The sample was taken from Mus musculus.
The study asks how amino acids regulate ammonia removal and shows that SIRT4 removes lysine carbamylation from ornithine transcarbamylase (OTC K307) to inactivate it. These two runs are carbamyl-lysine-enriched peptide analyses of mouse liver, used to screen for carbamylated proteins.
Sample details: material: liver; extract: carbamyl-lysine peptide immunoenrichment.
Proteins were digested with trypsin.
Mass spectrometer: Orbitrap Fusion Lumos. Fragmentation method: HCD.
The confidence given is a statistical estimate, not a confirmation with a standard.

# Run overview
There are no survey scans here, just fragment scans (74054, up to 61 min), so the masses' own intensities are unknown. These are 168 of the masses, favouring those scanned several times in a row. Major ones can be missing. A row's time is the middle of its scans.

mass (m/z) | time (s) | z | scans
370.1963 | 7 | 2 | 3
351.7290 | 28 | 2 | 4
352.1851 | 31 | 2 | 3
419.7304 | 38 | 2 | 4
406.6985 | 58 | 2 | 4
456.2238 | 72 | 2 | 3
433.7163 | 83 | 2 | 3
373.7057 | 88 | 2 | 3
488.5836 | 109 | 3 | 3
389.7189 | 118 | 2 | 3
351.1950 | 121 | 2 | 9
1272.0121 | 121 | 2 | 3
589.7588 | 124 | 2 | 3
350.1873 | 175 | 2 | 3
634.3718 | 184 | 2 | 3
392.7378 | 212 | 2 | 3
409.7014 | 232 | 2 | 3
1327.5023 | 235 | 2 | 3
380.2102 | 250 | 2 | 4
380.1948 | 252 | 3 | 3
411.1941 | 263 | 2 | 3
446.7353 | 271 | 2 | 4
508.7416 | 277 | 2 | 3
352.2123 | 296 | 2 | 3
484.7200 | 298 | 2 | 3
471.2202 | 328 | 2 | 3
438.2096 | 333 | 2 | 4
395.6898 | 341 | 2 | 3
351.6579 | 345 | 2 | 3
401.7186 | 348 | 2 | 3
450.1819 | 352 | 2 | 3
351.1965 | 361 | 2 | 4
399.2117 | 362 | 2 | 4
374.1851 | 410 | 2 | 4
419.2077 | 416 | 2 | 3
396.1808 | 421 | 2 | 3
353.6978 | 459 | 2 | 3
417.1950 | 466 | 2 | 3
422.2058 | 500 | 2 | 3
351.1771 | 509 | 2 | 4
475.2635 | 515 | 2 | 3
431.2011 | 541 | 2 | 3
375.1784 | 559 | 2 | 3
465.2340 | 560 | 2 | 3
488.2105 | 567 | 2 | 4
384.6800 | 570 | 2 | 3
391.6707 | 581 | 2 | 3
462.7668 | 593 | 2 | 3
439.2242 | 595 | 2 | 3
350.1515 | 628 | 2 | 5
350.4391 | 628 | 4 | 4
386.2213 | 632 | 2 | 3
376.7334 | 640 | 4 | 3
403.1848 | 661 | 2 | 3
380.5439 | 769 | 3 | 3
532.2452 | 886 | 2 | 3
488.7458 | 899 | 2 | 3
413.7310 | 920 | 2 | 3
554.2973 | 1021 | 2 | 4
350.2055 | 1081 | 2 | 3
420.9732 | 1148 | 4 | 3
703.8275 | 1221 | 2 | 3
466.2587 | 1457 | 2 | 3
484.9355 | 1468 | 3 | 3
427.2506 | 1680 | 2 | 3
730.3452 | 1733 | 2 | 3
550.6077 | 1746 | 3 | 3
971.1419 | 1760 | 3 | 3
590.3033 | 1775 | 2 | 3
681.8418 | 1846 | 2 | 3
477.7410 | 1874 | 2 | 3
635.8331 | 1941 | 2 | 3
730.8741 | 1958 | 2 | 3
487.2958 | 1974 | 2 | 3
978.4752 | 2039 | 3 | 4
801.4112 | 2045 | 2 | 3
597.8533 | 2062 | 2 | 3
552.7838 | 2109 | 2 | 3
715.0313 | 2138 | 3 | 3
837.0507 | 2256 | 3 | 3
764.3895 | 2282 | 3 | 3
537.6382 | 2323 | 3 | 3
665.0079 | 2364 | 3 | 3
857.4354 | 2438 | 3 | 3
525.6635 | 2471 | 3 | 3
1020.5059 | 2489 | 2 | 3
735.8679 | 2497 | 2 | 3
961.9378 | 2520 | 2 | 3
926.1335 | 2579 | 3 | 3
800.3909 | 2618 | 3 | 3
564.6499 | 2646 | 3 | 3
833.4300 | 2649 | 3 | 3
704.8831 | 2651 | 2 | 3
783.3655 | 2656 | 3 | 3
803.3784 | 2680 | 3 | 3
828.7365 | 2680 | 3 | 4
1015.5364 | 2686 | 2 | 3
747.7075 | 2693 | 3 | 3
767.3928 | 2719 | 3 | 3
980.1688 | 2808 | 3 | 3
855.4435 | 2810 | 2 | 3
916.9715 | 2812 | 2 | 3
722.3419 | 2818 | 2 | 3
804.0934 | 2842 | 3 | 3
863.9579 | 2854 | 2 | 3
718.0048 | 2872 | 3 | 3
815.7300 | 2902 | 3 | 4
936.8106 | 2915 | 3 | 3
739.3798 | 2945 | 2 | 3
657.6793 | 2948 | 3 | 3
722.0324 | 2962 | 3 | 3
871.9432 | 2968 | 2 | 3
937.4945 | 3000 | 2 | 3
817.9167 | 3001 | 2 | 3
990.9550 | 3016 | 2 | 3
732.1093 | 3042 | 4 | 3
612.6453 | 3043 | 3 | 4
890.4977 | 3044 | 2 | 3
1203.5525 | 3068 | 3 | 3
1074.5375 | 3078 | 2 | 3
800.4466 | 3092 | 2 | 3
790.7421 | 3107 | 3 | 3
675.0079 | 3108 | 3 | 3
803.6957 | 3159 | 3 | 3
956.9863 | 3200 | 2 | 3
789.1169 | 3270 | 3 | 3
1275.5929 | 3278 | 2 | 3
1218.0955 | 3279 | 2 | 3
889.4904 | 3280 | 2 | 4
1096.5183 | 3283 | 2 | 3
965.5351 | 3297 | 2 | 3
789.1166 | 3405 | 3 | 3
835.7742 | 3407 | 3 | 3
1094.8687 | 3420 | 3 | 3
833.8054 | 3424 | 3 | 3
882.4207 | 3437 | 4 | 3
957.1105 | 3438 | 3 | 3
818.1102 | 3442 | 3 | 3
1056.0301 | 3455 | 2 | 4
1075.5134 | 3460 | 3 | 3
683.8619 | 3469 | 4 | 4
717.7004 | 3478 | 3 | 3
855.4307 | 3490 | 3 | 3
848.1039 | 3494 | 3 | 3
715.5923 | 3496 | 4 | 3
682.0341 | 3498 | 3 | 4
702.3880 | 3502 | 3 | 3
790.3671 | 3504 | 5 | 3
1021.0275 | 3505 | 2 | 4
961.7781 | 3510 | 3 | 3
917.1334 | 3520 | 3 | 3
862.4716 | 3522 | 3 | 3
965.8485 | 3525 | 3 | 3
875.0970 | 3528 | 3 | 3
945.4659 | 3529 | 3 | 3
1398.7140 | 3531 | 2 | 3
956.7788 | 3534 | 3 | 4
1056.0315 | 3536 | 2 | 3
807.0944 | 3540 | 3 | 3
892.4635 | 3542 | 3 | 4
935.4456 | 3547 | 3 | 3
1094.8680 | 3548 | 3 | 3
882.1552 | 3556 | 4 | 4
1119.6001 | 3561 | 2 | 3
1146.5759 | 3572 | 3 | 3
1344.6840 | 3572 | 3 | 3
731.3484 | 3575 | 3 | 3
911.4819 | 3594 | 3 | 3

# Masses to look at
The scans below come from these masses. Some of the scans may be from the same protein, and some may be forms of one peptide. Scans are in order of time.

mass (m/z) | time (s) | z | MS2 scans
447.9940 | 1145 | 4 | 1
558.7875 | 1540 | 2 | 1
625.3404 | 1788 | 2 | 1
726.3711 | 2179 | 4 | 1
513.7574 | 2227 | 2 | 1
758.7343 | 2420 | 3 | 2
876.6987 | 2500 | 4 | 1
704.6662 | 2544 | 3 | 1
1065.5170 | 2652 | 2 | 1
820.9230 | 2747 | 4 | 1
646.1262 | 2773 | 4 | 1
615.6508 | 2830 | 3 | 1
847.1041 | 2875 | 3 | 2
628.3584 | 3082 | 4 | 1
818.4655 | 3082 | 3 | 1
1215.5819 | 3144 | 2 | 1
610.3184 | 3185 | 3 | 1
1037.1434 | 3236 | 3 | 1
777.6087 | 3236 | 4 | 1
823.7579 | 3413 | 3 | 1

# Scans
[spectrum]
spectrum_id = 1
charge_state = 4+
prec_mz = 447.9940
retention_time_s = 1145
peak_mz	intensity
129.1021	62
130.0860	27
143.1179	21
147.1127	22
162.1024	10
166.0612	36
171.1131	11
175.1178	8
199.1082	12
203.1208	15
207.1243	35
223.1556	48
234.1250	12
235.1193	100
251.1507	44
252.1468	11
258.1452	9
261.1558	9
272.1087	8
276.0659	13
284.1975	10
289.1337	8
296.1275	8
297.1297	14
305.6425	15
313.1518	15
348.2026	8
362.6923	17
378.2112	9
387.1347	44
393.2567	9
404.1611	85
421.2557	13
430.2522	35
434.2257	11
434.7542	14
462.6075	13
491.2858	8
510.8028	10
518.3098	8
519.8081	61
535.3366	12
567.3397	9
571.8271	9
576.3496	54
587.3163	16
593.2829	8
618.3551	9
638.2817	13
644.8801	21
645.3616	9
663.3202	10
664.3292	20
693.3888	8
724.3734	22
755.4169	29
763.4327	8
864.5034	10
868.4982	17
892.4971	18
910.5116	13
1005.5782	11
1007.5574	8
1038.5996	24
Best match: KC[+57.0215]DPHIGLLHR[+28.0313]GTEK (0.90)
Protein: NADH dehydrogenase [ubiquinone] iron-sulfur protein 2, mitochondrial (Ndufs2, Q91WD5)
Explained peaks: y1+ (147.1127); y4+ (434.2257); y5+ (618.3551); y6+ (755.4169); y6++ (378.2112); y7+ (868.4982); y7++ (434.7542); y9+ (1038.5996); y9++ (519.8081); y10++ (576.3496); y11++ (644.8801); y11+++ (430.2522); y12+++ (462.6075); b2+ (289.1337); b3+ (404.1611); b5+ (638.2817); y1-H2O+ (129.1021); y1-NH3+ (130.0860); y2-H2O+ (258.1452); y9-H2O++ (510.8028); y10-H2O++ (567.3397); b2-NH3+ (272.1087); b3-NH3+ (387.1347); IG-CO internal (143.1179); IG internal (171.1131); PH-CO internal (207.1243); HI-CO internal (223.1556); PH internal (235.1193); HI internal (251.1507); C[+57.0215]D internal (276.0659); IGL internal (284.1975); PHI internal (348.2026); HIGL internal (421.2557); PHIGL internal (518.3098)

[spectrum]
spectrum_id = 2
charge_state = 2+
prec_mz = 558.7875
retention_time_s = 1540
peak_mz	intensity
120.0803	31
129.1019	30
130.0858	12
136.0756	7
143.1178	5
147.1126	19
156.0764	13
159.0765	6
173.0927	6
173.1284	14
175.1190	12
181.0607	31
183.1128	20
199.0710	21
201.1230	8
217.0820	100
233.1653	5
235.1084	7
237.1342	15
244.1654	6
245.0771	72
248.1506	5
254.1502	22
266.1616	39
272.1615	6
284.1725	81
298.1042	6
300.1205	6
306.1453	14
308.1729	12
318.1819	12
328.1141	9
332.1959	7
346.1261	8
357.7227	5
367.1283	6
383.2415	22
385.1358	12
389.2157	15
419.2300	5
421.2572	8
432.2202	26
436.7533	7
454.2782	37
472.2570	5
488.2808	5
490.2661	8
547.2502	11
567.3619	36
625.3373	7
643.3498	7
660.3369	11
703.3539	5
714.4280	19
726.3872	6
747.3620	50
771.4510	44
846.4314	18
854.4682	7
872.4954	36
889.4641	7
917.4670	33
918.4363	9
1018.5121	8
Best match: DETGFIAVHK (0.99)
Protein: Bifunctional epoxide hydrolase 2 (Ephx2, P34914)
Explained peaks: y1+ (147.1126); y2+ (284.1725); y3+ (383.2415); y4+ (454.2782); y5+ (567.3619); y6+ (714.4280); y6++ (357.7227); y7+ (771.4510); y8+ (872.4954); y8++ (436.7533); b2+ (245.0771); b3+ (346.1261); y1-H2O+ (129.1019); y1-NH3+ (130.0858); y2-H2O+ (266.1616); b3-H2O+ (328.1141); b4-H2O+ (385.1358); a2+ (217.0820); TG internal (159.0765); VH internal (237.1342); TGF internal (306.1453); AVH internal (308.1729); GFI internal (318.1819); FIA internal (332.1959); GFIA internal (389.2157); TGFI internal (419.2300); IAVH internal (421.2572); imm. F (120.0803)

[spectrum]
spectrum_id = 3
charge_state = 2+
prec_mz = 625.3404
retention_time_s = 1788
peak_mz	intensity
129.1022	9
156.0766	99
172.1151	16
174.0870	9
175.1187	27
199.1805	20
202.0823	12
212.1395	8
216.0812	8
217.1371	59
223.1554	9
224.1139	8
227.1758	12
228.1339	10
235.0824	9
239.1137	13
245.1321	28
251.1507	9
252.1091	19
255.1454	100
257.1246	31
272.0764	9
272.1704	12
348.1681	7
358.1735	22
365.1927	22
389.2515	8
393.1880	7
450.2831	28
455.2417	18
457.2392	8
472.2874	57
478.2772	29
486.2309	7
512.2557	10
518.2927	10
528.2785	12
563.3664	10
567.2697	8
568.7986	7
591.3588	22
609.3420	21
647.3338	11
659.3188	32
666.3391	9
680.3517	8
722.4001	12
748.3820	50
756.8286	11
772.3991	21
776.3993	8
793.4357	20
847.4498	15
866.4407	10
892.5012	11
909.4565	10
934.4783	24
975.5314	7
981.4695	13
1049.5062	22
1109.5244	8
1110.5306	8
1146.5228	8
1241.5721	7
Best match: ILNHIMAVTTH (0.99)
Protein: NADH dehydrogenase [ubiquinone] iron-sulfur protein 2, mitochondrial (Ndufs2, Q91WD5)
Explained peaks: y1+ (156.0766); y2+ (257.1246); y3+ (358.1735); y4+ (457.2392); y5+ (528.2785); y6+ (659.3188); y7+ (772.3991); y8+ (909.4565); y9++ (512.2557); y10++ (568.7986); b2+ (227.1758); b4+ (478.2772); b5+ (591.3588); b6+ (722.4001); b7+ (793.4357); b8+ (892.5012); y2-H2O+ (239.1137); b9-H2O+ (975.5314); a2+ (199.1805); a4+ (450.2831); a5+ (563.3664); LNH internal (365.1927)

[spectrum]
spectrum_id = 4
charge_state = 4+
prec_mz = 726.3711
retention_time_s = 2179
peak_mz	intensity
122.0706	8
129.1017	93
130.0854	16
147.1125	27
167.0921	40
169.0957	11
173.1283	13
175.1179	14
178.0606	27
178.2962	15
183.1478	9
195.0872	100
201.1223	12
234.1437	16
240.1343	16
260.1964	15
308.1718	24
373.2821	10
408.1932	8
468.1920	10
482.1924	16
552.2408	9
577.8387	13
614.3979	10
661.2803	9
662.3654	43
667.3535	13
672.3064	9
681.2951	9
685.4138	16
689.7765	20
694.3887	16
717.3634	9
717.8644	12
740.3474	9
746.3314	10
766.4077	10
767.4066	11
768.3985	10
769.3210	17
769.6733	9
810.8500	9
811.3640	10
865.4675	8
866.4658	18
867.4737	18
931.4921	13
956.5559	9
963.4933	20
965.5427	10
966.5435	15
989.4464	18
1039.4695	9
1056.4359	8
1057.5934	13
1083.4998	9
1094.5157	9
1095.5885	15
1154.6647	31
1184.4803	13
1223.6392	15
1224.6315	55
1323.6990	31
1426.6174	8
Best match: GHIEDC[+57.0215]GH[+57.0215]WTQIEKPTEVNQILIK (0.35); something unlisted (0.65)
Protein: Bifunctional epoxide hydrolase 2 (Ephx2, P34914), if the peptide is right
Explained peaks: y1+ (147.1125); y2+ (260.1964); y3+ (373.2821); y10+ (1154.6647); y10++ (577.8387); b2+ (195.0872); b3+ (308.1718); b5+ (552.2408); b8++ (482.1924); b11++ (689.7765); b12++ (746.3314); b13++ (810.8500); y1-H2O+ (129.1017); y1-NH3+ (130.0854); y20-H2O++ (1224.6315); a2+ (167.0921)

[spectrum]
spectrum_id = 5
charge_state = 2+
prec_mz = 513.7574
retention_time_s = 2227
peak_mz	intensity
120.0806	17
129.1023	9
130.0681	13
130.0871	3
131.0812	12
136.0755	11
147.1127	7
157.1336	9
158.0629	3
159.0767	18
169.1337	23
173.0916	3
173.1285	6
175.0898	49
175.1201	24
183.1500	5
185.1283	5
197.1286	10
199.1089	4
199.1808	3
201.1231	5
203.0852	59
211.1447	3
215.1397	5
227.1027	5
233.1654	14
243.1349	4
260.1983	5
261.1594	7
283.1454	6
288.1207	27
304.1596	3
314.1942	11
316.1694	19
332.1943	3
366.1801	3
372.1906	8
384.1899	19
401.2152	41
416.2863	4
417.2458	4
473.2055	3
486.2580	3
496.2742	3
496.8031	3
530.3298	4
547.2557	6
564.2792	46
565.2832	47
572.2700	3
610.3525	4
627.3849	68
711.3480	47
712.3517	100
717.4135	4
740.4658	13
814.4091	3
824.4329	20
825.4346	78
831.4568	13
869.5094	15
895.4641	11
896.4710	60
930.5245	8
Best match: MALFYPER (0.99)
Protein: Bifunctional epoxide hydrolase 2 (Ephx2, P34914)
Explained peaks: y1+ (175.1201); y2+ (304.1596); y3+ (401.2152); y4+ (564.2792); y5+ (711.3480); y6+ (824.4329); y7+ (895.4641); b2+ (203.0852); b3+ (316.1694); y3-NH3+ (384.1899); y4-NH3+ (547.2557); a2+ (175.0898); imm. F (120.0806); imm. Y (136.0755)

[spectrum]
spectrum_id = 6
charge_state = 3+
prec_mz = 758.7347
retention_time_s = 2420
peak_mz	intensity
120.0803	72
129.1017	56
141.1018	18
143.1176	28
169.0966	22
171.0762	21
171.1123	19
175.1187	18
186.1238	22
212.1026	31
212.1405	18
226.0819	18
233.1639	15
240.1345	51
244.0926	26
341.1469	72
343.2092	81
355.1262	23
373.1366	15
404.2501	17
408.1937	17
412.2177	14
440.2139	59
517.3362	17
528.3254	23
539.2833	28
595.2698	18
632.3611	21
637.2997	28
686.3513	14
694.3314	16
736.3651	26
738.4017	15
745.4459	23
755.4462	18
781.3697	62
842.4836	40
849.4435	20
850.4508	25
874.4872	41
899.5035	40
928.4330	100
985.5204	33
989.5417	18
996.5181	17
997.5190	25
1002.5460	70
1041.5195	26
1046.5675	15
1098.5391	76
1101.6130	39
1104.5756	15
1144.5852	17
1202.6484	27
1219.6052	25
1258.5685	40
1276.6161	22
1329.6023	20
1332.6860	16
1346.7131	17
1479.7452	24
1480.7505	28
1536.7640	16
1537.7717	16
Best match: no peptide assigned

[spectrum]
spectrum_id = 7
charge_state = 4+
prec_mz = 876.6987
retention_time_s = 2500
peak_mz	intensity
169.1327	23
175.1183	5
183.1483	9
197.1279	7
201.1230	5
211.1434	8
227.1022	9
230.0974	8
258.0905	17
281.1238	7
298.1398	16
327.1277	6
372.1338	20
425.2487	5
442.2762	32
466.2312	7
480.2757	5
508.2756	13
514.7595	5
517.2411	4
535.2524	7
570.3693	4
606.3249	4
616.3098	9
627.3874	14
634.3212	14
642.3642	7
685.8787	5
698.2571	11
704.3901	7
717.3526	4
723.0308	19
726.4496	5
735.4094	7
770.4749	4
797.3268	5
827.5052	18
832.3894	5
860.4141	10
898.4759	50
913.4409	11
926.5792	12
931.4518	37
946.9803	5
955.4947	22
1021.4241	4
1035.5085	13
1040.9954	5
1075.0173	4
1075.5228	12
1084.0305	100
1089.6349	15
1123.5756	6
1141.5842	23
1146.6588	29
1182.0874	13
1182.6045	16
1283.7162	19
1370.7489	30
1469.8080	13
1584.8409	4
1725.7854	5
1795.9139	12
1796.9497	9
Best match: VTGTQFPEAPLPVPC[+57.0215]NPNDVSHGYVTVK[+57.0215]PGIR (0.70); something unlisted (0.30)
Protein: Bifunctional epoxide hydrolase 2 (Ephx2, P34914), if the peptide is right
Explained peaks: y1+ (175.1183); y4+ (442.2762); y5+ (627.3874); y6+ (726.4496); y7+ (827.5052); y8+ (926.5792); y9+ (1089.6349); y10+ (1146.6588); y11+ (1283.7162); y11++ (642.3642); y12+ (1370.7489); y12++ (685.8787); y13+ (1469.8080); y13++ (735.4094); y14+ (1584.8409); y16+ (1795.9139); y16++ (898.4759); y17++ (955.4947); y18++ (1035.5085); y19++ (1084.0305); y19+++ (723.0308); y21++ (1182.0874); b2+ (201.1230); b6+ (634.3212); b8+ (860.4141); b9+ (931.4518); b11+ (1141.5842); y4-NH3+ (425.2487); y17-NH3++ (946.9803); y19-H2O++ (1075.0173); y19-NH3++ (1075.5228); b6-H2O+ (616.3098); b9-H2O+ (913.4409); b11-H2O+ (1123.5756); a6+ (606.3249); PV-CO internal (169.1327); PL-CO internal (183.1483); PV internal (197.1279); PL internal (211.1434); PE internal (227.1022); PC[+57.0215] internal (258.0905); PEA internal (298.1398); PND internal (327.1277); PC[+57.0215]N internal (372.1338); PEAPL internal (508.2756); PC[+57.0215]NPND internal (698.2571)

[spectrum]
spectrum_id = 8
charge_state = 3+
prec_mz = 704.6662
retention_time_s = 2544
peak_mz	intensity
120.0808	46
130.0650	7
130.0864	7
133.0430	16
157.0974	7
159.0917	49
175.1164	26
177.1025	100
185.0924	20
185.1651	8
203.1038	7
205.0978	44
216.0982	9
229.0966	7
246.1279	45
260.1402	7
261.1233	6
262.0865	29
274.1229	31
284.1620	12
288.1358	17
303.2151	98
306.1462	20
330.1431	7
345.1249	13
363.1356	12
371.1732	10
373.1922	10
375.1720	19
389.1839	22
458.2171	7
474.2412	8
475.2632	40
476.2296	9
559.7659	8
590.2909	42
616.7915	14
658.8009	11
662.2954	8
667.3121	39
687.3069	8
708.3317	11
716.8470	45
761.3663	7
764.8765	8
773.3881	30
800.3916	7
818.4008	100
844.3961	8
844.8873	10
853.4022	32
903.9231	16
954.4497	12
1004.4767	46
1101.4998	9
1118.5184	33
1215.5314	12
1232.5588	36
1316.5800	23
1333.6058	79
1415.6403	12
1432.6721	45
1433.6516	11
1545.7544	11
Best match: GFTTC[+57.0215]IVTNNWLDDGDKR (0.99)
Protein: Bifunctional epoxide hydrolase 2 (Ephx2, P34914)
Explained peaks: y1+ (175.1164); y2+ (303.2151); y4+ (475.2632); y5+ (590.2909); y7+ (818.4008); y8+ (1004.4767); y9+ (1118.5184); y9++ (559.7659); y10+ (1232.5588); y10++ (616.7915); y11+ (1333.6058); y11++ (667.3121); y12+ (1432.6721); y12++ (716.8470); y13+ (1545.7544); y13++ (773.3881); y14++ (853.4022); y15++ (903.9231); y16++ (954.4497); b2+ (205.0978); b3+ (306.1462); y6-H2O+ (687.3069); y7-H2O+ (800.3916); y9-NH3+ (1101.4998); y10-NH3+ (1215.5314); y11-NH3+ (1316.5800); y11-NH3++ (658.8009); y12-NH3+ (1415.6403); y12-NH3++ (708.3317); y13-NH3++ (764.8765); y14-H2O++ (844.3961); y14-NH3++ (844.8873); b3-H2O+ (288.1358); b4-H2O+ (389.1839); b6-H2O+ (662.2954); b7-H2O+ (761.3663); a2+ (177.1025); TT-H2O internal (185.0924); TT internal (203.1038); TN internal (216.0982); C[+57.0215]I-CO internal (246.1279); TC[+57.0215] internal (262.0865); C[+57.0215]I internal (274.1229); TNN internal (330.1431); TTC[+57.0215]-H2O internal (345.1249); TTC[+57.0215] internal (363.1356); C[+57.0215]IV internal (373.1922); TC[+57.0215]I internal (375.1720); TC[+57.0215]IV internal (474.2412); imm. F (120.0808); imm. C(cam) (133.0430); imm. W (159.0917)

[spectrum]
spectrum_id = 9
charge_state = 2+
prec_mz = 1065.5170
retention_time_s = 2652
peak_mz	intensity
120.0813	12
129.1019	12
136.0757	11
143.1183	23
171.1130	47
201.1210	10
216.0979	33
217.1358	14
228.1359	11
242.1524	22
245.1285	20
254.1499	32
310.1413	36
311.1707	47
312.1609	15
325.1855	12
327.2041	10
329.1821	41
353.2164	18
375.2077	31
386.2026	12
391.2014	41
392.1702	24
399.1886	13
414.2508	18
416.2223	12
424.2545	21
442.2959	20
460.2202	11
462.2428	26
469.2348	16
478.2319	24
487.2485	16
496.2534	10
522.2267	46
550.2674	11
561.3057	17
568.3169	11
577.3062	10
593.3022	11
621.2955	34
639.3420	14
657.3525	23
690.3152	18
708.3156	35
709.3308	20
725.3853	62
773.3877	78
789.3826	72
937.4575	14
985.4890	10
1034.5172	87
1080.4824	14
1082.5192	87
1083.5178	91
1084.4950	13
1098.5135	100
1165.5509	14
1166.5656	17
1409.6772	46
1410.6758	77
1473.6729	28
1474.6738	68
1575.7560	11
Best match: AVASLNTPFMPPDPDVSPM[+15.9949]K (0.65); AVASLNTPFM[+15.9949]PPDPDVSPMK (0.25)
Positional isomers that this scan does not fully resolve.
Protein: Bifunctional epoxide hydrolase 2 (Ephx2, P34914)
Explained peaks for the leading candidate: y3+ (391.2014); y4+ (478.2319); y5+ (577.3062); y7+ (789.3826); y10+ (1098.5135); y13+ (1473.6729); b2+ (171.1130); b3+ (242.1524); b4+ (329.1821); b7+ (657.3525); y1-H2O+ (129.1019); y3-CH4SO+ (327.2041); y4-H2O+ (460.2202); y7-CH4SO+ (725.3853); y9-CH4SO+ (937.4575); y10-CH4SO+ (1034.5172); y11-CH4SO+ (1165.5509); y13-CH4SO+ (1409.6772); b4-H2O+ (311.1707); b5-H2O+ (424.2545); b7-H2O+ (639.3420); a2+ (143.1183); PPD internal (310.1413); ASLN internal (386.2026); PDVS internal (399.1886); imm. F (120.0813); y13-CH4SO+ 13C (1410.6758)

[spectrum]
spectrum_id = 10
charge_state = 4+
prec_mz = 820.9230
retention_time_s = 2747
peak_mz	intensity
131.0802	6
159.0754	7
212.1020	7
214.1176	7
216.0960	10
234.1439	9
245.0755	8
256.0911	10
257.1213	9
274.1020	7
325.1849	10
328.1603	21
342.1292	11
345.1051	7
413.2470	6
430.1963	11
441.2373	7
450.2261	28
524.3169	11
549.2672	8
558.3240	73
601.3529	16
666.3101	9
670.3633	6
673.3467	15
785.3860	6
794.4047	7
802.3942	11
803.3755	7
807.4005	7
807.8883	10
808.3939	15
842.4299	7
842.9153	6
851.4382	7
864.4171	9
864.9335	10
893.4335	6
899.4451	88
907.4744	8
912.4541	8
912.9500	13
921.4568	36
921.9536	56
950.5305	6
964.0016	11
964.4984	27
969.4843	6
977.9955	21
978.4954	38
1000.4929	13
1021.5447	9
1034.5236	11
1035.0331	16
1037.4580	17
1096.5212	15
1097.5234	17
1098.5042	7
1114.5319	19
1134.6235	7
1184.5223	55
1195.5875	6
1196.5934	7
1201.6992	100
Best match: ASDETGFIAVHK[+57.0215]ATEIGGILVNTPEDPNLSK (0.60); ASDETGFIAVH[+57.0215]KATEIGGILVNTPEDPNLSK (0.10); something unlisted (0.30)
Positional isomers that this scan does not fully resolve.
Protein: Bifunctional epoxide hydrolase 2 (Ephx2, P34914), if the peptide is right
Explained peaks for the leading candidate: y2+ (234.1439); y5+ (558.3240); y6+ (673.3467); y7+ (802.3942); y8+ (899.4451); y8++ (450.2261); y9+ (1000.4929); y10+ (1114.5319); y25+++ (907.4744); b2+ (159.0754); b3+ (274.1020); b15++ (807.8883); b16++ (864.4171); b18++ (921.4568); b19++ (977.9955); b20++ (1034.5236); y10-H2O+ (1096.5212); y10-NH3+ (1097.5234); y11-H2O+ (1195.5875); b3-H2O+ (256.0911); b18-H2O++ (912.4541); b18-NH3++ (912.9500); b19-NH3++ (969.4843); a2+ (131.0802); PN internal (212.1020); VN internal (214.1176); NT internal (216.0960); DE internal (245.0755); PNL internal (325.1849); PED internal (342.1292); PEDPNL internal (666.3101); b15++ 13C (808.3939); b18++ 13C (921.9536); b19++ 13C (978.4954); b20++ 13C (1035.0331); y11-H2O+ 13C (1196.5934)

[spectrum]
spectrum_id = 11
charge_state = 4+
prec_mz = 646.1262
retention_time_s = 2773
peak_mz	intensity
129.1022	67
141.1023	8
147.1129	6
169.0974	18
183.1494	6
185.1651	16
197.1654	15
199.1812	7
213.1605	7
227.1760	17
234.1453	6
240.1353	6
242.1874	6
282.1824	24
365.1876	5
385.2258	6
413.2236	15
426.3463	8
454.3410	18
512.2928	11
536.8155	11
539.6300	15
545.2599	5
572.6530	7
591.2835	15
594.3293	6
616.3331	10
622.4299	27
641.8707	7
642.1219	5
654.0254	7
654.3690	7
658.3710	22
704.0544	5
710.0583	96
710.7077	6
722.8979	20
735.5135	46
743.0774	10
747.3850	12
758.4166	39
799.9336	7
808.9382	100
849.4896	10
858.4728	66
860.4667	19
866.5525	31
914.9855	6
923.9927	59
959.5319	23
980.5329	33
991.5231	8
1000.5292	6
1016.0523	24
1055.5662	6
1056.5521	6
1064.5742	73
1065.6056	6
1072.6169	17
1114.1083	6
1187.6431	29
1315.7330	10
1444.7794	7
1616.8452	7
Best match: KILVPALMVTAEKDIVLRPEMSK (0.99)
Protein: Bifunctional epoxide hydrolase 2 (Ephx2, P34914)
Explained peaks: y1+ (147.1129); y2+ (234.1453); y3+ (365.1876); y5+ (591.2835); y6+ (747.3850); y7+ (860.4667); y8+ (959.5319); y9+ (1072.6169); y9++ (536.8155); y10+ (1187.6431); y10++ (594.3293); y11+ (1315.7330); y11++ (658.3710); y12+ (1444.7794); y12++ (722.8979); y13++ (758.4166); y14+ (1616.8452); y14++ (808.9382); y14+++ (539.6300); y15++ (858.4728); y15+++ (572.6530); y16++ (923.9927); y16+++ (616.3331); y17++ (980.5329); y17+++ (654.0254); y18++ (1016.0523); y19++ (1064.5742); y19+++ (710.0583); y20++ (1114.1083); y20+++ (743.0774); b2+ (242.1874); b4+ (454.3410); b6+ (622.4299); b7+ (735.5135); b8+ (866.5525); y1-H2O+ (129.1022); y14-H2O++ (799.9336); y16-H2O++ (914.9855); y19-H2O++ (1055.5662); a4+ (426.3463); precursor-NH3++++ (641.8707); PA-CO internal (141.1023); PA internal (169.0974); LV-CO internal (185.1651); IL-CO internal (199.1812); LV internal (213.1605); IL internal (227.1760); PAL internal (282.1824); PALM internal (413.2236); PALMV internal (512.2928); precursor-NH3++++ 13C (642.1219)

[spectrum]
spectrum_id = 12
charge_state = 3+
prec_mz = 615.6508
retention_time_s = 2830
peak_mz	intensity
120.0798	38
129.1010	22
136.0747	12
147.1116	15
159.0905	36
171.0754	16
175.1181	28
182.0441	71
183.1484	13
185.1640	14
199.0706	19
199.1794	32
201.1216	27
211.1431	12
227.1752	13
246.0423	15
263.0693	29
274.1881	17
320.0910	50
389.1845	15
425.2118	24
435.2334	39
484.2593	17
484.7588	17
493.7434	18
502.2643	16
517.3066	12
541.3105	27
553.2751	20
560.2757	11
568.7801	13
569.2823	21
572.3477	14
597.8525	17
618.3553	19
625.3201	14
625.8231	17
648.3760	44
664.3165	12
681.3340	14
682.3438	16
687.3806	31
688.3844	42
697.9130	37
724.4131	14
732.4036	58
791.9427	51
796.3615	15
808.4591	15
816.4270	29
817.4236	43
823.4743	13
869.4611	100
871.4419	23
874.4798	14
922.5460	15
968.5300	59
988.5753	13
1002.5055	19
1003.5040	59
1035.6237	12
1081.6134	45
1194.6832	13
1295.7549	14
Best match: DM[+15.9949]GMVTILVHNTASALR (0.99)
Protein: Bifunctional epoxide hydrolase 2 (Ephx2, P34914)
Explained peaks: y1+ (175.1181); y5+ (517.3066); y6+ (618.3553); y7+ (732.4036); y8+ (869.4611); y8++ (435.2334); y9+ (968.5300); y10+ (1081.6134); y10++ (541.3105); y11+ (1194.6832); y11++ (597.8525); y12+ (1295.7549); y12++ (648.3760); y13++ (697.9130); y15++ (791.9427); b2+ (263.0693); b3+ (320.0910); b2-CH4SO+ (199.0706); IL-CO internal (199.1794); VT internal (201.1216); IL internal (227.1752); GMVT internal (389.1845)

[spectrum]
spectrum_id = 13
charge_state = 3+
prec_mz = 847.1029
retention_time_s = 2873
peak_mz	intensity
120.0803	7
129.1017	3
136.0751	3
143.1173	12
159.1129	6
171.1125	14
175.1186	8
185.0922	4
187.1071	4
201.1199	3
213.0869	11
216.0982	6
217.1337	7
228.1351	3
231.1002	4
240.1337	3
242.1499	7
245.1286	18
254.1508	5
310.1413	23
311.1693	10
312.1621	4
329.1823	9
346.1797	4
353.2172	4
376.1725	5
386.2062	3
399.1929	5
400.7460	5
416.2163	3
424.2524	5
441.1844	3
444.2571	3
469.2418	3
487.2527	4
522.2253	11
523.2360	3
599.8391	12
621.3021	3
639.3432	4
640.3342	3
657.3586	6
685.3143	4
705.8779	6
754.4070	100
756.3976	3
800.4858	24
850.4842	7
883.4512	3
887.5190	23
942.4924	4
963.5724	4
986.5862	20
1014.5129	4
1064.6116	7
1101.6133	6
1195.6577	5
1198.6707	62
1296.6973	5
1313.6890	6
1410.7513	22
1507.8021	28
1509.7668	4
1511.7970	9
Best match: AVASLNTPFMPPDPDVSPMK[+57.0215]VIR (0.65); something unlisted (0.35)
Protein: Bifunctional epoxide hydrolase 2 (Ephx2, P34914), if the peptide is right
Explained peaks: y1+ (175.1186); y6+ (800.4858); y6++ (400.7460); y7+ (887.5190); y7++ (444.2571); y8+ (986.5862); y9+ (1101.6133); y10+ (1198.6707); y10++ (599.8391); y11+ (1313.6890); y12+ (1410.7513); y12++ (705.8779); y13+ (1507.8021); b2+ (171.1125); b3+ (242.1499); b4+ (329.1823); b7+ (657.3586); b8+ (754.4070); b4-H2O+ (311.1693); b5-H2O+ (424.2524); b7-H2O+ (639.3432); b7-NH3+ (640.3342); b10-H2O+ (1014.5129); a2+ (143.1173); VS-CO internal (159.1129); SP internal (185.0922); VS internal (187.1071); PD internal (213.0869); NT internal (216.0982); PF-CO internal (217.1337); LN internal (228.1351); PF internal (245.1286); PPD internal (310.1413); TPF internal (346.1797); PFM internal (376.1725); ASLN internal (386.2062); SLNT internal (416.2163); MPPD internal (441.1844); PPDPD internal (522.2253); imm. F (120.0803)

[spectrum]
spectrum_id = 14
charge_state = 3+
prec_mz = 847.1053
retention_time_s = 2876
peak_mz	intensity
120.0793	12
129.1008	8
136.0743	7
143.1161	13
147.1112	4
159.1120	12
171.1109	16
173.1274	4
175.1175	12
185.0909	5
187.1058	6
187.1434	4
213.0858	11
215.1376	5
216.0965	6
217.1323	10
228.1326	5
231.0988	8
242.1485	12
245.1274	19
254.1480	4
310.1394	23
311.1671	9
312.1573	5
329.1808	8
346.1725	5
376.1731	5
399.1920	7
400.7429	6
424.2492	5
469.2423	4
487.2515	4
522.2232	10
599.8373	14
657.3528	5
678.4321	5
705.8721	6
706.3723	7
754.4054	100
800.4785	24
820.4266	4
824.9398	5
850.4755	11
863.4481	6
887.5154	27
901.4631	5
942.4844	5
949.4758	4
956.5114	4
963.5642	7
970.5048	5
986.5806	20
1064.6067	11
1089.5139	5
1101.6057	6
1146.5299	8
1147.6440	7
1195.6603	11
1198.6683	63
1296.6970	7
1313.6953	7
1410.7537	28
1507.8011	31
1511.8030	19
Best match: AVASLNTPFMPPDPDVSPMK[+57.0215]VIR (0.70); something unlisted (0.30)
Protein: Bifunctional epoxide hydrolase 2 (Ephx2, P34914), if the peptide is right
Explained peaks: y1+ (175.1175); y6+ (800.4785); y6++ (400.7429); y7+ (887.5154); y8+ (986.5806); y9+ (1101.6057); y10+ (1198.6683); y10++ (599.8373); y11+ (1313.6953); y12+ (1410.7537); y12++ (705.8721); y13+ (1507.8011); b2+ (171.1109); b3+ (242.1485); b4+ (329.1808); b7+ (657.3528); b8+ (754.4054); b9+ (901.4631); b4-H2O+ (311.1671); b5-H2O+ (424.2492); a2+ (143.1161); VS-CO internal (159.1120); SP internal (185.0909); VS internal (187.1058); PD internal (213.0858); NT internal (216.0965); PF-CO internal (217.1323); LN internal (228.1326); PF internal (245.1274); PPD internal (310.1394); PDV internal (312.1573); TPF internal (346.1725); imm. F (120.0793); y12++ 13C (706.3723)

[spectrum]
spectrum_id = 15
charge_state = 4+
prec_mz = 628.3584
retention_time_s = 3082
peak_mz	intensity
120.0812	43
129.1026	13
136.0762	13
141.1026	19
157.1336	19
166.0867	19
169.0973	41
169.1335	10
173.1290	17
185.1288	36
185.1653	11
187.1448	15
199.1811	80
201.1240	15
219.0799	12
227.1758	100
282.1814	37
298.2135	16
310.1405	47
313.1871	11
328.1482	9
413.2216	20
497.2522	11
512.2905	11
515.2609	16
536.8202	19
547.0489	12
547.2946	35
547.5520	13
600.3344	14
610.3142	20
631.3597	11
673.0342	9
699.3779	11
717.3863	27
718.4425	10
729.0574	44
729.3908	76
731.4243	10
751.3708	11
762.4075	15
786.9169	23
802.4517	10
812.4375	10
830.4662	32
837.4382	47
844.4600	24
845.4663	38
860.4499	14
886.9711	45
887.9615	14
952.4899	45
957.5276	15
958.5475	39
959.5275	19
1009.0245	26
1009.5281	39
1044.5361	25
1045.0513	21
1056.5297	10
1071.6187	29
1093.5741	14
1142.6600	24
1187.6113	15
Best match: ILVPALMVTAEK[+57.0215]DIVLRPEMSK (0.35); something unlisted (0.65)
Protein: Bifunctional epoxide hydrolase 2 (Ephx2, P34914), if the peptide is right
Explained peaks: y7+ (860.4499); y8+ (959.5275); y9++ (536.8202); y13++ (786.9169); y14++ (837.4382); y15++ (886.9711); y16++ (952.4899); y17++ (1009.0245); y17+++ (673.0342); y18++ (1044.5361); y19+++ (729.0574); b2+ (227.1758); y1-H2O+ (129.1026); a2+ (199.1811); PAL internal (282.1814); PALM internal (413.2216); y19+++ 13C (729.3908); y17++ 13C (1009.5281)

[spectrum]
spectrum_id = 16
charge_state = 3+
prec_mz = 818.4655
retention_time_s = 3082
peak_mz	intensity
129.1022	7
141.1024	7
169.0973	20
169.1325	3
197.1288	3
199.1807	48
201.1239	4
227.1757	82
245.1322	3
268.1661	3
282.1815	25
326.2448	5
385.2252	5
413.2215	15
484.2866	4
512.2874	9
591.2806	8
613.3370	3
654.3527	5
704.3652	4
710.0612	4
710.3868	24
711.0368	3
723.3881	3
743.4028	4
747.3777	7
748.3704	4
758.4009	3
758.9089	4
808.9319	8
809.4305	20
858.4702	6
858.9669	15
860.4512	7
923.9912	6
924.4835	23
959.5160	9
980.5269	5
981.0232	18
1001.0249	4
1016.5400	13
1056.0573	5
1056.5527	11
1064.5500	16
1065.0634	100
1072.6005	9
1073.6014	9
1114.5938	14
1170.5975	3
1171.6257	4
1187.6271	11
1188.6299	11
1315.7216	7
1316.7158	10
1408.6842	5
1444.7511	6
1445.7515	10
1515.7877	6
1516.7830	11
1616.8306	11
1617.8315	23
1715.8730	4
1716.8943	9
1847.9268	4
Against scan 11, this peptide measures about 128.10 Da lighter. The peaks in common include scan 11's y11+, y12+, y13++, y14+, y14++, y15++, y16++ and y17++. Moved by the same mass: that scan's b4+ to 326.2448 (b3+ here).
Best match: ILVPALMVTAEKDIVLRPEMSK (0.99)
Protein: Bifunctional epoxide hydrolase 2 (Ephx2, P34914)
Explained peaks: y5+ (591.2806); y6+ (747.3777); y7+ (860.4512); y8+ (959.5160); y9+ (1072.6005); y10+ (1187.6271); y11+ (1315.7216); y12+ (1444.7511); y13+ (1515.7877); y13++ (758.4009); y14+ (1616.8306); y14++ (808.9319); y15++ (858.4702); y16++ (923.9912); y17++ (980.5269); b2+ (227.1757); b3+ (326.2448); y1-H2O+ (129.1022); y10-NH3+ (1170.5975); y19-NH3++ (1056.0573); a2+ (199.1807); VPA internal (268.1661); PAL internal (282.1815); PALM internal (413.2215); PALMV internal (512.2874); PALMVT internal (613.3370); y13++ 13C (758.9089); y19-NH3++ 13C (1056.5527); y9+ 13C (1073.6014); y10+ 13C (1188.6299); y11+ 13C (1316.7158); y12+ 13C (1445.7515); y13+ 13C (1516.7830)

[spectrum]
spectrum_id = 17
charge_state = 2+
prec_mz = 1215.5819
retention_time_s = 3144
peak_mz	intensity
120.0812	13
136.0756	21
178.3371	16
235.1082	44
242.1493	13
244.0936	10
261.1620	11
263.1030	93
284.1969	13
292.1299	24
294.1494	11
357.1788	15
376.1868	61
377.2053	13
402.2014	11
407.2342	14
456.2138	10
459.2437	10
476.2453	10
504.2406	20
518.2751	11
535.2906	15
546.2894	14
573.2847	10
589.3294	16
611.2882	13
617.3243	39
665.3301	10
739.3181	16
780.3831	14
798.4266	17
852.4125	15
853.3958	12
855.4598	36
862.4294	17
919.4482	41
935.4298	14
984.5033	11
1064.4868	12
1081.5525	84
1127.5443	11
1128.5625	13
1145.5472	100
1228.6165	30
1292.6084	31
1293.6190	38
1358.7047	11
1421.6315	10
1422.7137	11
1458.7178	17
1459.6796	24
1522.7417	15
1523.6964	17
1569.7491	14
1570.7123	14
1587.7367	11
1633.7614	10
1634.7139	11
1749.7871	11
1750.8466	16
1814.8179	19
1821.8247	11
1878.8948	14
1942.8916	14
Best match: DFLLGAYQTEFPEGPTEQLM[+15.9949]K (0.99)
Protein: Bifunctional epoxide hydrolase 2 (Ephx2, P34914)
Explained peaks: y2+ (294.1494); y3+ (407.2342); y4+ (535.2906); y7+ (862.4294); y8+ (919.4482); y10+ (1145.5472); y10++ (573.2847); y11+ (1292.6084); b2+ (263.1030); b3+ (376.1868); b5+ (546.2894); b6+ (617.3243); b7+ (780.3831); y8-CH4SO+ (855.4598); y9-CH4SO+ (984.5033); y10-CH4SO+ (1081.5525); y10-H2O+ (1127.5443); y11-CH4SO+ (1228.6165); y14-NH3+ (1633.7614); b16-NH3+ (1749.7871); a2+ (235.1082); a6+ (589.3294); QL internal (242.1493); LLG internal (284.1969); YQ internal (292.1299); imm. F (120.0812); imm. Y (136.0756); y11+ 13C (1293.6190)

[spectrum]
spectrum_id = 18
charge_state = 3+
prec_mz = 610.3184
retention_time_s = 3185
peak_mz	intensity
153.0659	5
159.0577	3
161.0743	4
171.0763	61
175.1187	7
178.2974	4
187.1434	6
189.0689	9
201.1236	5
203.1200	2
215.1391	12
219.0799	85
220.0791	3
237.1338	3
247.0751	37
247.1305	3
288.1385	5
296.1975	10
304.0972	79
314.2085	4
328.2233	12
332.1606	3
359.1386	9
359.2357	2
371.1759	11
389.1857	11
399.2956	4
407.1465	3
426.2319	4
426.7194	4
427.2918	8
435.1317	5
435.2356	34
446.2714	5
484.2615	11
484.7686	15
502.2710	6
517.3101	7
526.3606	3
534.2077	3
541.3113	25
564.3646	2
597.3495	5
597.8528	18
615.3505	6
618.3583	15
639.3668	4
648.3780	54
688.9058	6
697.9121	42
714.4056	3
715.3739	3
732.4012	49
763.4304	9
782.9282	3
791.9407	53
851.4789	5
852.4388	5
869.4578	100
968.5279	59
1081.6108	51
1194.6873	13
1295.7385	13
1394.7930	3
Against scan 12, this peptide measures about 16.00 Da lighter. The peaks in common include scan 12's y10+, y10++, y11+, y11++, y12+, y12++, y13++ and y15++. Shifted by that mass: scan 12's b2+ to 247.0751, b3+ to 304.0972.
Best match: DMGMVTILVHNTASALR (0.99)
Protein: Bifunctional epoxide hydrolase 2 (Ephx2, P34914)
Explained peaks: y1+ (175.1187); y3+ (359.2357); y4+ (446.2714); y5+ (517.3101); y6+ (618.3583); y7+ (732.4012); y8+ (869.4578); y8++ (435.2356); y9+ (968.5279); y9++ (484.7686); y10+ (1081.6108); y10++ (541.3113); y11+ (1194.6873); y11++ (597.8528); y12+ (1295.7385); y12++ (648.3780); y13+ (1394.7930); y13++ (697.9121); y14++ (763.4304); y15++ (791.9407); b2+ (247.0751); b3+ (304.0972); b4+ (435.1317); b5+ (534.2077); y7-NH3+ (715.3739); y8-NH3+ (852.4388); y8-H2O++ (426.2319); y8-NH3++ (426.7194); y12-H2O++ (639.3668); y13-H2O++ (688.9058); y15-H2O++ (782.9282); a2+ (219.0799); MG-CO internal (161.0743); TI-CO internal (187.1434); MG internal (189.0689); VT internal (201.1236); TI internal (215.1391); VH internal (237.1338); GMV internal (288.1385); VTI-H2O internal (296.1975); VTI internal (314.2085); TIL internal (328.2233); GMVT internal (389.1857); VTIL internal (427.2918)

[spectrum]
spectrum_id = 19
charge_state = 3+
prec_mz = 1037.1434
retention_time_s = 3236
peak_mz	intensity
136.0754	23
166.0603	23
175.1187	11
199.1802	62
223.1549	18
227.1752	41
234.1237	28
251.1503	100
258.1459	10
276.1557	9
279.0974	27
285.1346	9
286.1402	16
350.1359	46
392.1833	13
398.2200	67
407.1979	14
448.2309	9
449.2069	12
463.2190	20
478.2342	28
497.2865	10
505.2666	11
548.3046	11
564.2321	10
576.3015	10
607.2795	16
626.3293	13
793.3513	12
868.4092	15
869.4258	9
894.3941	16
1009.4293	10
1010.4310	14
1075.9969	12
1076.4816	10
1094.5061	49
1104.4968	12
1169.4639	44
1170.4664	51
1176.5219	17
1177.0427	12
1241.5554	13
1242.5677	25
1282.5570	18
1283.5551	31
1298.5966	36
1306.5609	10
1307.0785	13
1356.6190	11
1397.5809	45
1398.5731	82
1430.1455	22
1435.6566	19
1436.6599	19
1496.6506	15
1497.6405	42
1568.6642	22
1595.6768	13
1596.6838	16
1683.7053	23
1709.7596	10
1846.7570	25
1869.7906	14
Best match: LHFVEMGSGPALC[+57.0215]LC[+57.0215]HGFPESWFSWR isolated at M+2 (0.99)
Protein: Bifunctional epoxide hydrolase 2 (Ephx2, P34914)
Explained peaks: y1+ (175.1187); y3+ (448.2309); y6+ (868.4092); y8+ (1094.5061); y10+ (1298.5966); y11+ (1435.6566); y12+ (1595.6768); b2+ (251.1503); b3+ (398.2200); b4+ (497.2865); b5+ (626.3293); a2+ (223.1549); y11+ 13C (1436.6599); y12+ 13C (1596.6838)

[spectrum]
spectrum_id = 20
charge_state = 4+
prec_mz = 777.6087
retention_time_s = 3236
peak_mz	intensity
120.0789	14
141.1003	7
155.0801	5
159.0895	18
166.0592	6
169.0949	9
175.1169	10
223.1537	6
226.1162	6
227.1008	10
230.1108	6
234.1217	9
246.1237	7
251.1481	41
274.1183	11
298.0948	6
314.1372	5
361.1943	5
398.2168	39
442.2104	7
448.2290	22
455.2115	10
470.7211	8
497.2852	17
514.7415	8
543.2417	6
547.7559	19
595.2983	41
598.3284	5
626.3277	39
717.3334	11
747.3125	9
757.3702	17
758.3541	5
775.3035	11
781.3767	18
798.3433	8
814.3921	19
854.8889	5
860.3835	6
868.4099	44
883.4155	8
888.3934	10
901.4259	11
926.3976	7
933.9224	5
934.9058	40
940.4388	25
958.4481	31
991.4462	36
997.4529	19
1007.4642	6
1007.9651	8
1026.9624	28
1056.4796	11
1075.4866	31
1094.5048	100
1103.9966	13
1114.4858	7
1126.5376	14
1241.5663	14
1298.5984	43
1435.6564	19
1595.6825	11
Best match: LHFVEMGSGPALC[+57.0215]LC[+57.0215]HGFPESWFSWR (0.99)
Protein: Bifunctional epoxide hydrolase 2 (Ephx2, P34914)
Explained peaks: y1+ (175.1169); y2+ (361.1943); y3+ (448.2290); y4+ (595.2983); y5+ (781.3767); y6+ (868.4099); y7+ (997.4529); y8+ (1094.5048); y8++ (547.7559); y9+ (1241.5663); y10+ (1298.5984); y11+ (1435.6564); y12+ (1595.6825); y12++ (798.3433); y13++ (854.8889); y14++ (934.9058); y15++ (991.4462); y16++ (1026.9624); y17++ (1075.4866); y17+++ (717.3334); y18++ (1103.9966); b2+ (251.1481); b3+ (398.2168); b4+ (497.2852); b5+ (626.3277); b6+ (757.3702); b7+ (814.3921); b8+ (901.4259); b9+ (958.4481); b11+ (1126.5376); b17++ (933.9224); b18++ (1007.4642); y14-NH3++ (926.3976); b8-H2O+ (883.4155); b8-H2O++ (442.2104); b9-H2O+ (940.4388); b9-H2O++ (470.7211); a2+ (223.1537); GP internal (155.0801); GPA internal (226.1162); PE internal (227.1008); SW-CO internal (246.1237); SW internal (274.1183); C[+57.0215]H internal (298.0948); PES internal (314.1372); imm. F (120.0789); imm. W (159.0895); b18++ 13C (1007.9651)

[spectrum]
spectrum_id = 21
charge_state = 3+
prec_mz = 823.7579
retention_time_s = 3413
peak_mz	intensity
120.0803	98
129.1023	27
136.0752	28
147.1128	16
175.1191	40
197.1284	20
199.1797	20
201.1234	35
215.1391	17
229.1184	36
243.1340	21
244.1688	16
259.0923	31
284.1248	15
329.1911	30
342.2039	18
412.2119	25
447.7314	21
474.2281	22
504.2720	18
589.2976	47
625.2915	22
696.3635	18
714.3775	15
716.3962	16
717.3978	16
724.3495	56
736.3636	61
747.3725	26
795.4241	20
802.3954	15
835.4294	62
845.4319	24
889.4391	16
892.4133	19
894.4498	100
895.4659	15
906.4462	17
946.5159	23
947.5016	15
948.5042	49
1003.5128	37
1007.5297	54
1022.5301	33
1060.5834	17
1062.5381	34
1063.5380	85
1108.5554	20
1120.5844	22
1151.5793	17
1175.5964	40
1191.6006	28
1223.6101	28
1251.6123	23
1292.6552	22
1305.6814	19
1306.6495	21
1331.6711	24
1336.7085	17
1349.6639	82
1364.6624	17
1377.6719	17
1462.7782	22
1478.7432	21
Best match: GHMLADVVAIIGTQDIVFGEIDR (0.90)
Protein: NADH dehydrogenase [ubiquinone] iron-sulfur protein 2, mitochondrial (Ndufs2, Q91WD5)
Explained peaks: y1+ (175.1191); y5+ (589.2976); y6+ (736.3636); y7+ (835.4294); y8+ (948.5042); y9+ (1063.5380); y10+ (1191.6006); y11+ (1292.6552); y12+ (1349.6639); y13+ (1462.7782); b7+ (724.3495); b8++ (412.2119); b9+ (894.4498); b9++ (447.7314); b10+ (1007.5297); b10++ (504.2720); y12-H2O+ (1331.6711); DI-CO internal (201.1234); EI-CO internal (215.1391); DI internal (229.1184); EI internal (243.1340); imm. F (120.0803)

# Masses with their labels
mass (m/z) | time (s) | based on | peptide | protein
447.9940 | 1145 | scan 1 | KC[+57.0215]DPHIGLLHR[+28.0313]GTEK | Ndufs2
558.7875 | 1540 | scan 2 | DETGFIAVHK | Ephx2
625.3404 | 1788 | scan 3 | ILNHIMAVTTH | Ndufs2
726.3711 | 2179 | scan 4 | GHIEDC[+57.0215]GH[+57.0215]WTQIEKPTEVNQILIK (only a guess) | Ephx2, if the peptide is right
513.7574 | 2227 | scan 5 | MALFYPER | Ephx2
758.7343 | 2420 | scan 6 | no label | -
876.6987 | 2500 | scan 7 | VTGTQFPEAPLPVPC[+57.0215]NPNDVSHGYVTVK[+57.0215]PGIR (uncertain) | Ephx2, if the peptide is right
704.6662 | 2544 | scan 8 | GFTTC[+57.0215]IVTNNWLDDGDKR | Ephx2
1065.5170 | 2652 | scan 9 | AVASLNTPFMPPDPDVSPM[+15.9949]K (site uncertain) | Ephx2
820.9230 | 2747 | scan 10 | ASDETGFIAVHK[+57.0215]ATEIGGILVNTPEDPNLSK (uncertain) | Ephx2, if the peptide is right
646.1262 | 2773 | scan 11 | KILVPALMVTAEKDIVLRPEMSK | Ephx2
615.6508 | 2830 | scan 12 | DM[+15.9949]GMVTILVHNTASALR | Ephx2
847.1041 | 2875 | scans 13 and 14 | AVASLNTPFMPPDPDVSPMK[+57.0215]VIR (uncertain) | Ephx2, if the peptide is right
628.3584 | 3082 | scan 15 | ILVPALMVTAEK[+57.0215]DIVLRPEMSK (only a guess) | Ephx2, if the peptide is right
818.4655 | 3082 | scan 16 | ILVPALMVTAEKDIVLRPEMSK | Ephx2
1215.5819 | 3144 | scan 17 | DFLLGAYQTEFPEGPTEQLM[+15.9949]K | Ephx2
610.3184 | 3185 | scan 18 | DMGMVTILVHNTASALR | Ephx2
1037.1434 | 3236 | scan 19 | LHFVEMGSGPALC[+57.0215]LC[+57.0215]HGFPESWFSWR isolated at M+2 | Ephx2
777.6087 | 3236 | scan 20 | LHFVEMGSGPALC[+57.0215]LC[+57.0215]HGFPESWFSWR | Ephx2
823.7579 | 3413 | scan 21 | GHMLADVVAIIGTQDIVFGEIDR | Ndufs2

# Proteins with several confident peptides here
- Scans 1, 3 and 21: 3 peptides of NADH dehydrogenase [ubiquinone] iron-sulfur protein 2, mitochondrial (Ndufs2, Q91WD5). These scans cover residues 108-122, 180-190 and 441-463 of its 463 residues.
- Scans 2, 5, 8, 9, 11, 12, 16, 17, 18, 19 and 20: 9 peptides of Bifunctional epoxide hydrolase 2 (Ephx2, P34914). These scans cover residues 35-55, 116-133, 195-211, 248-273, 342-349, 352-371, 411-420 and 482-504 of its 554 residues. Scans 4, 7, 10, 13, 14 and 15 may belong here too.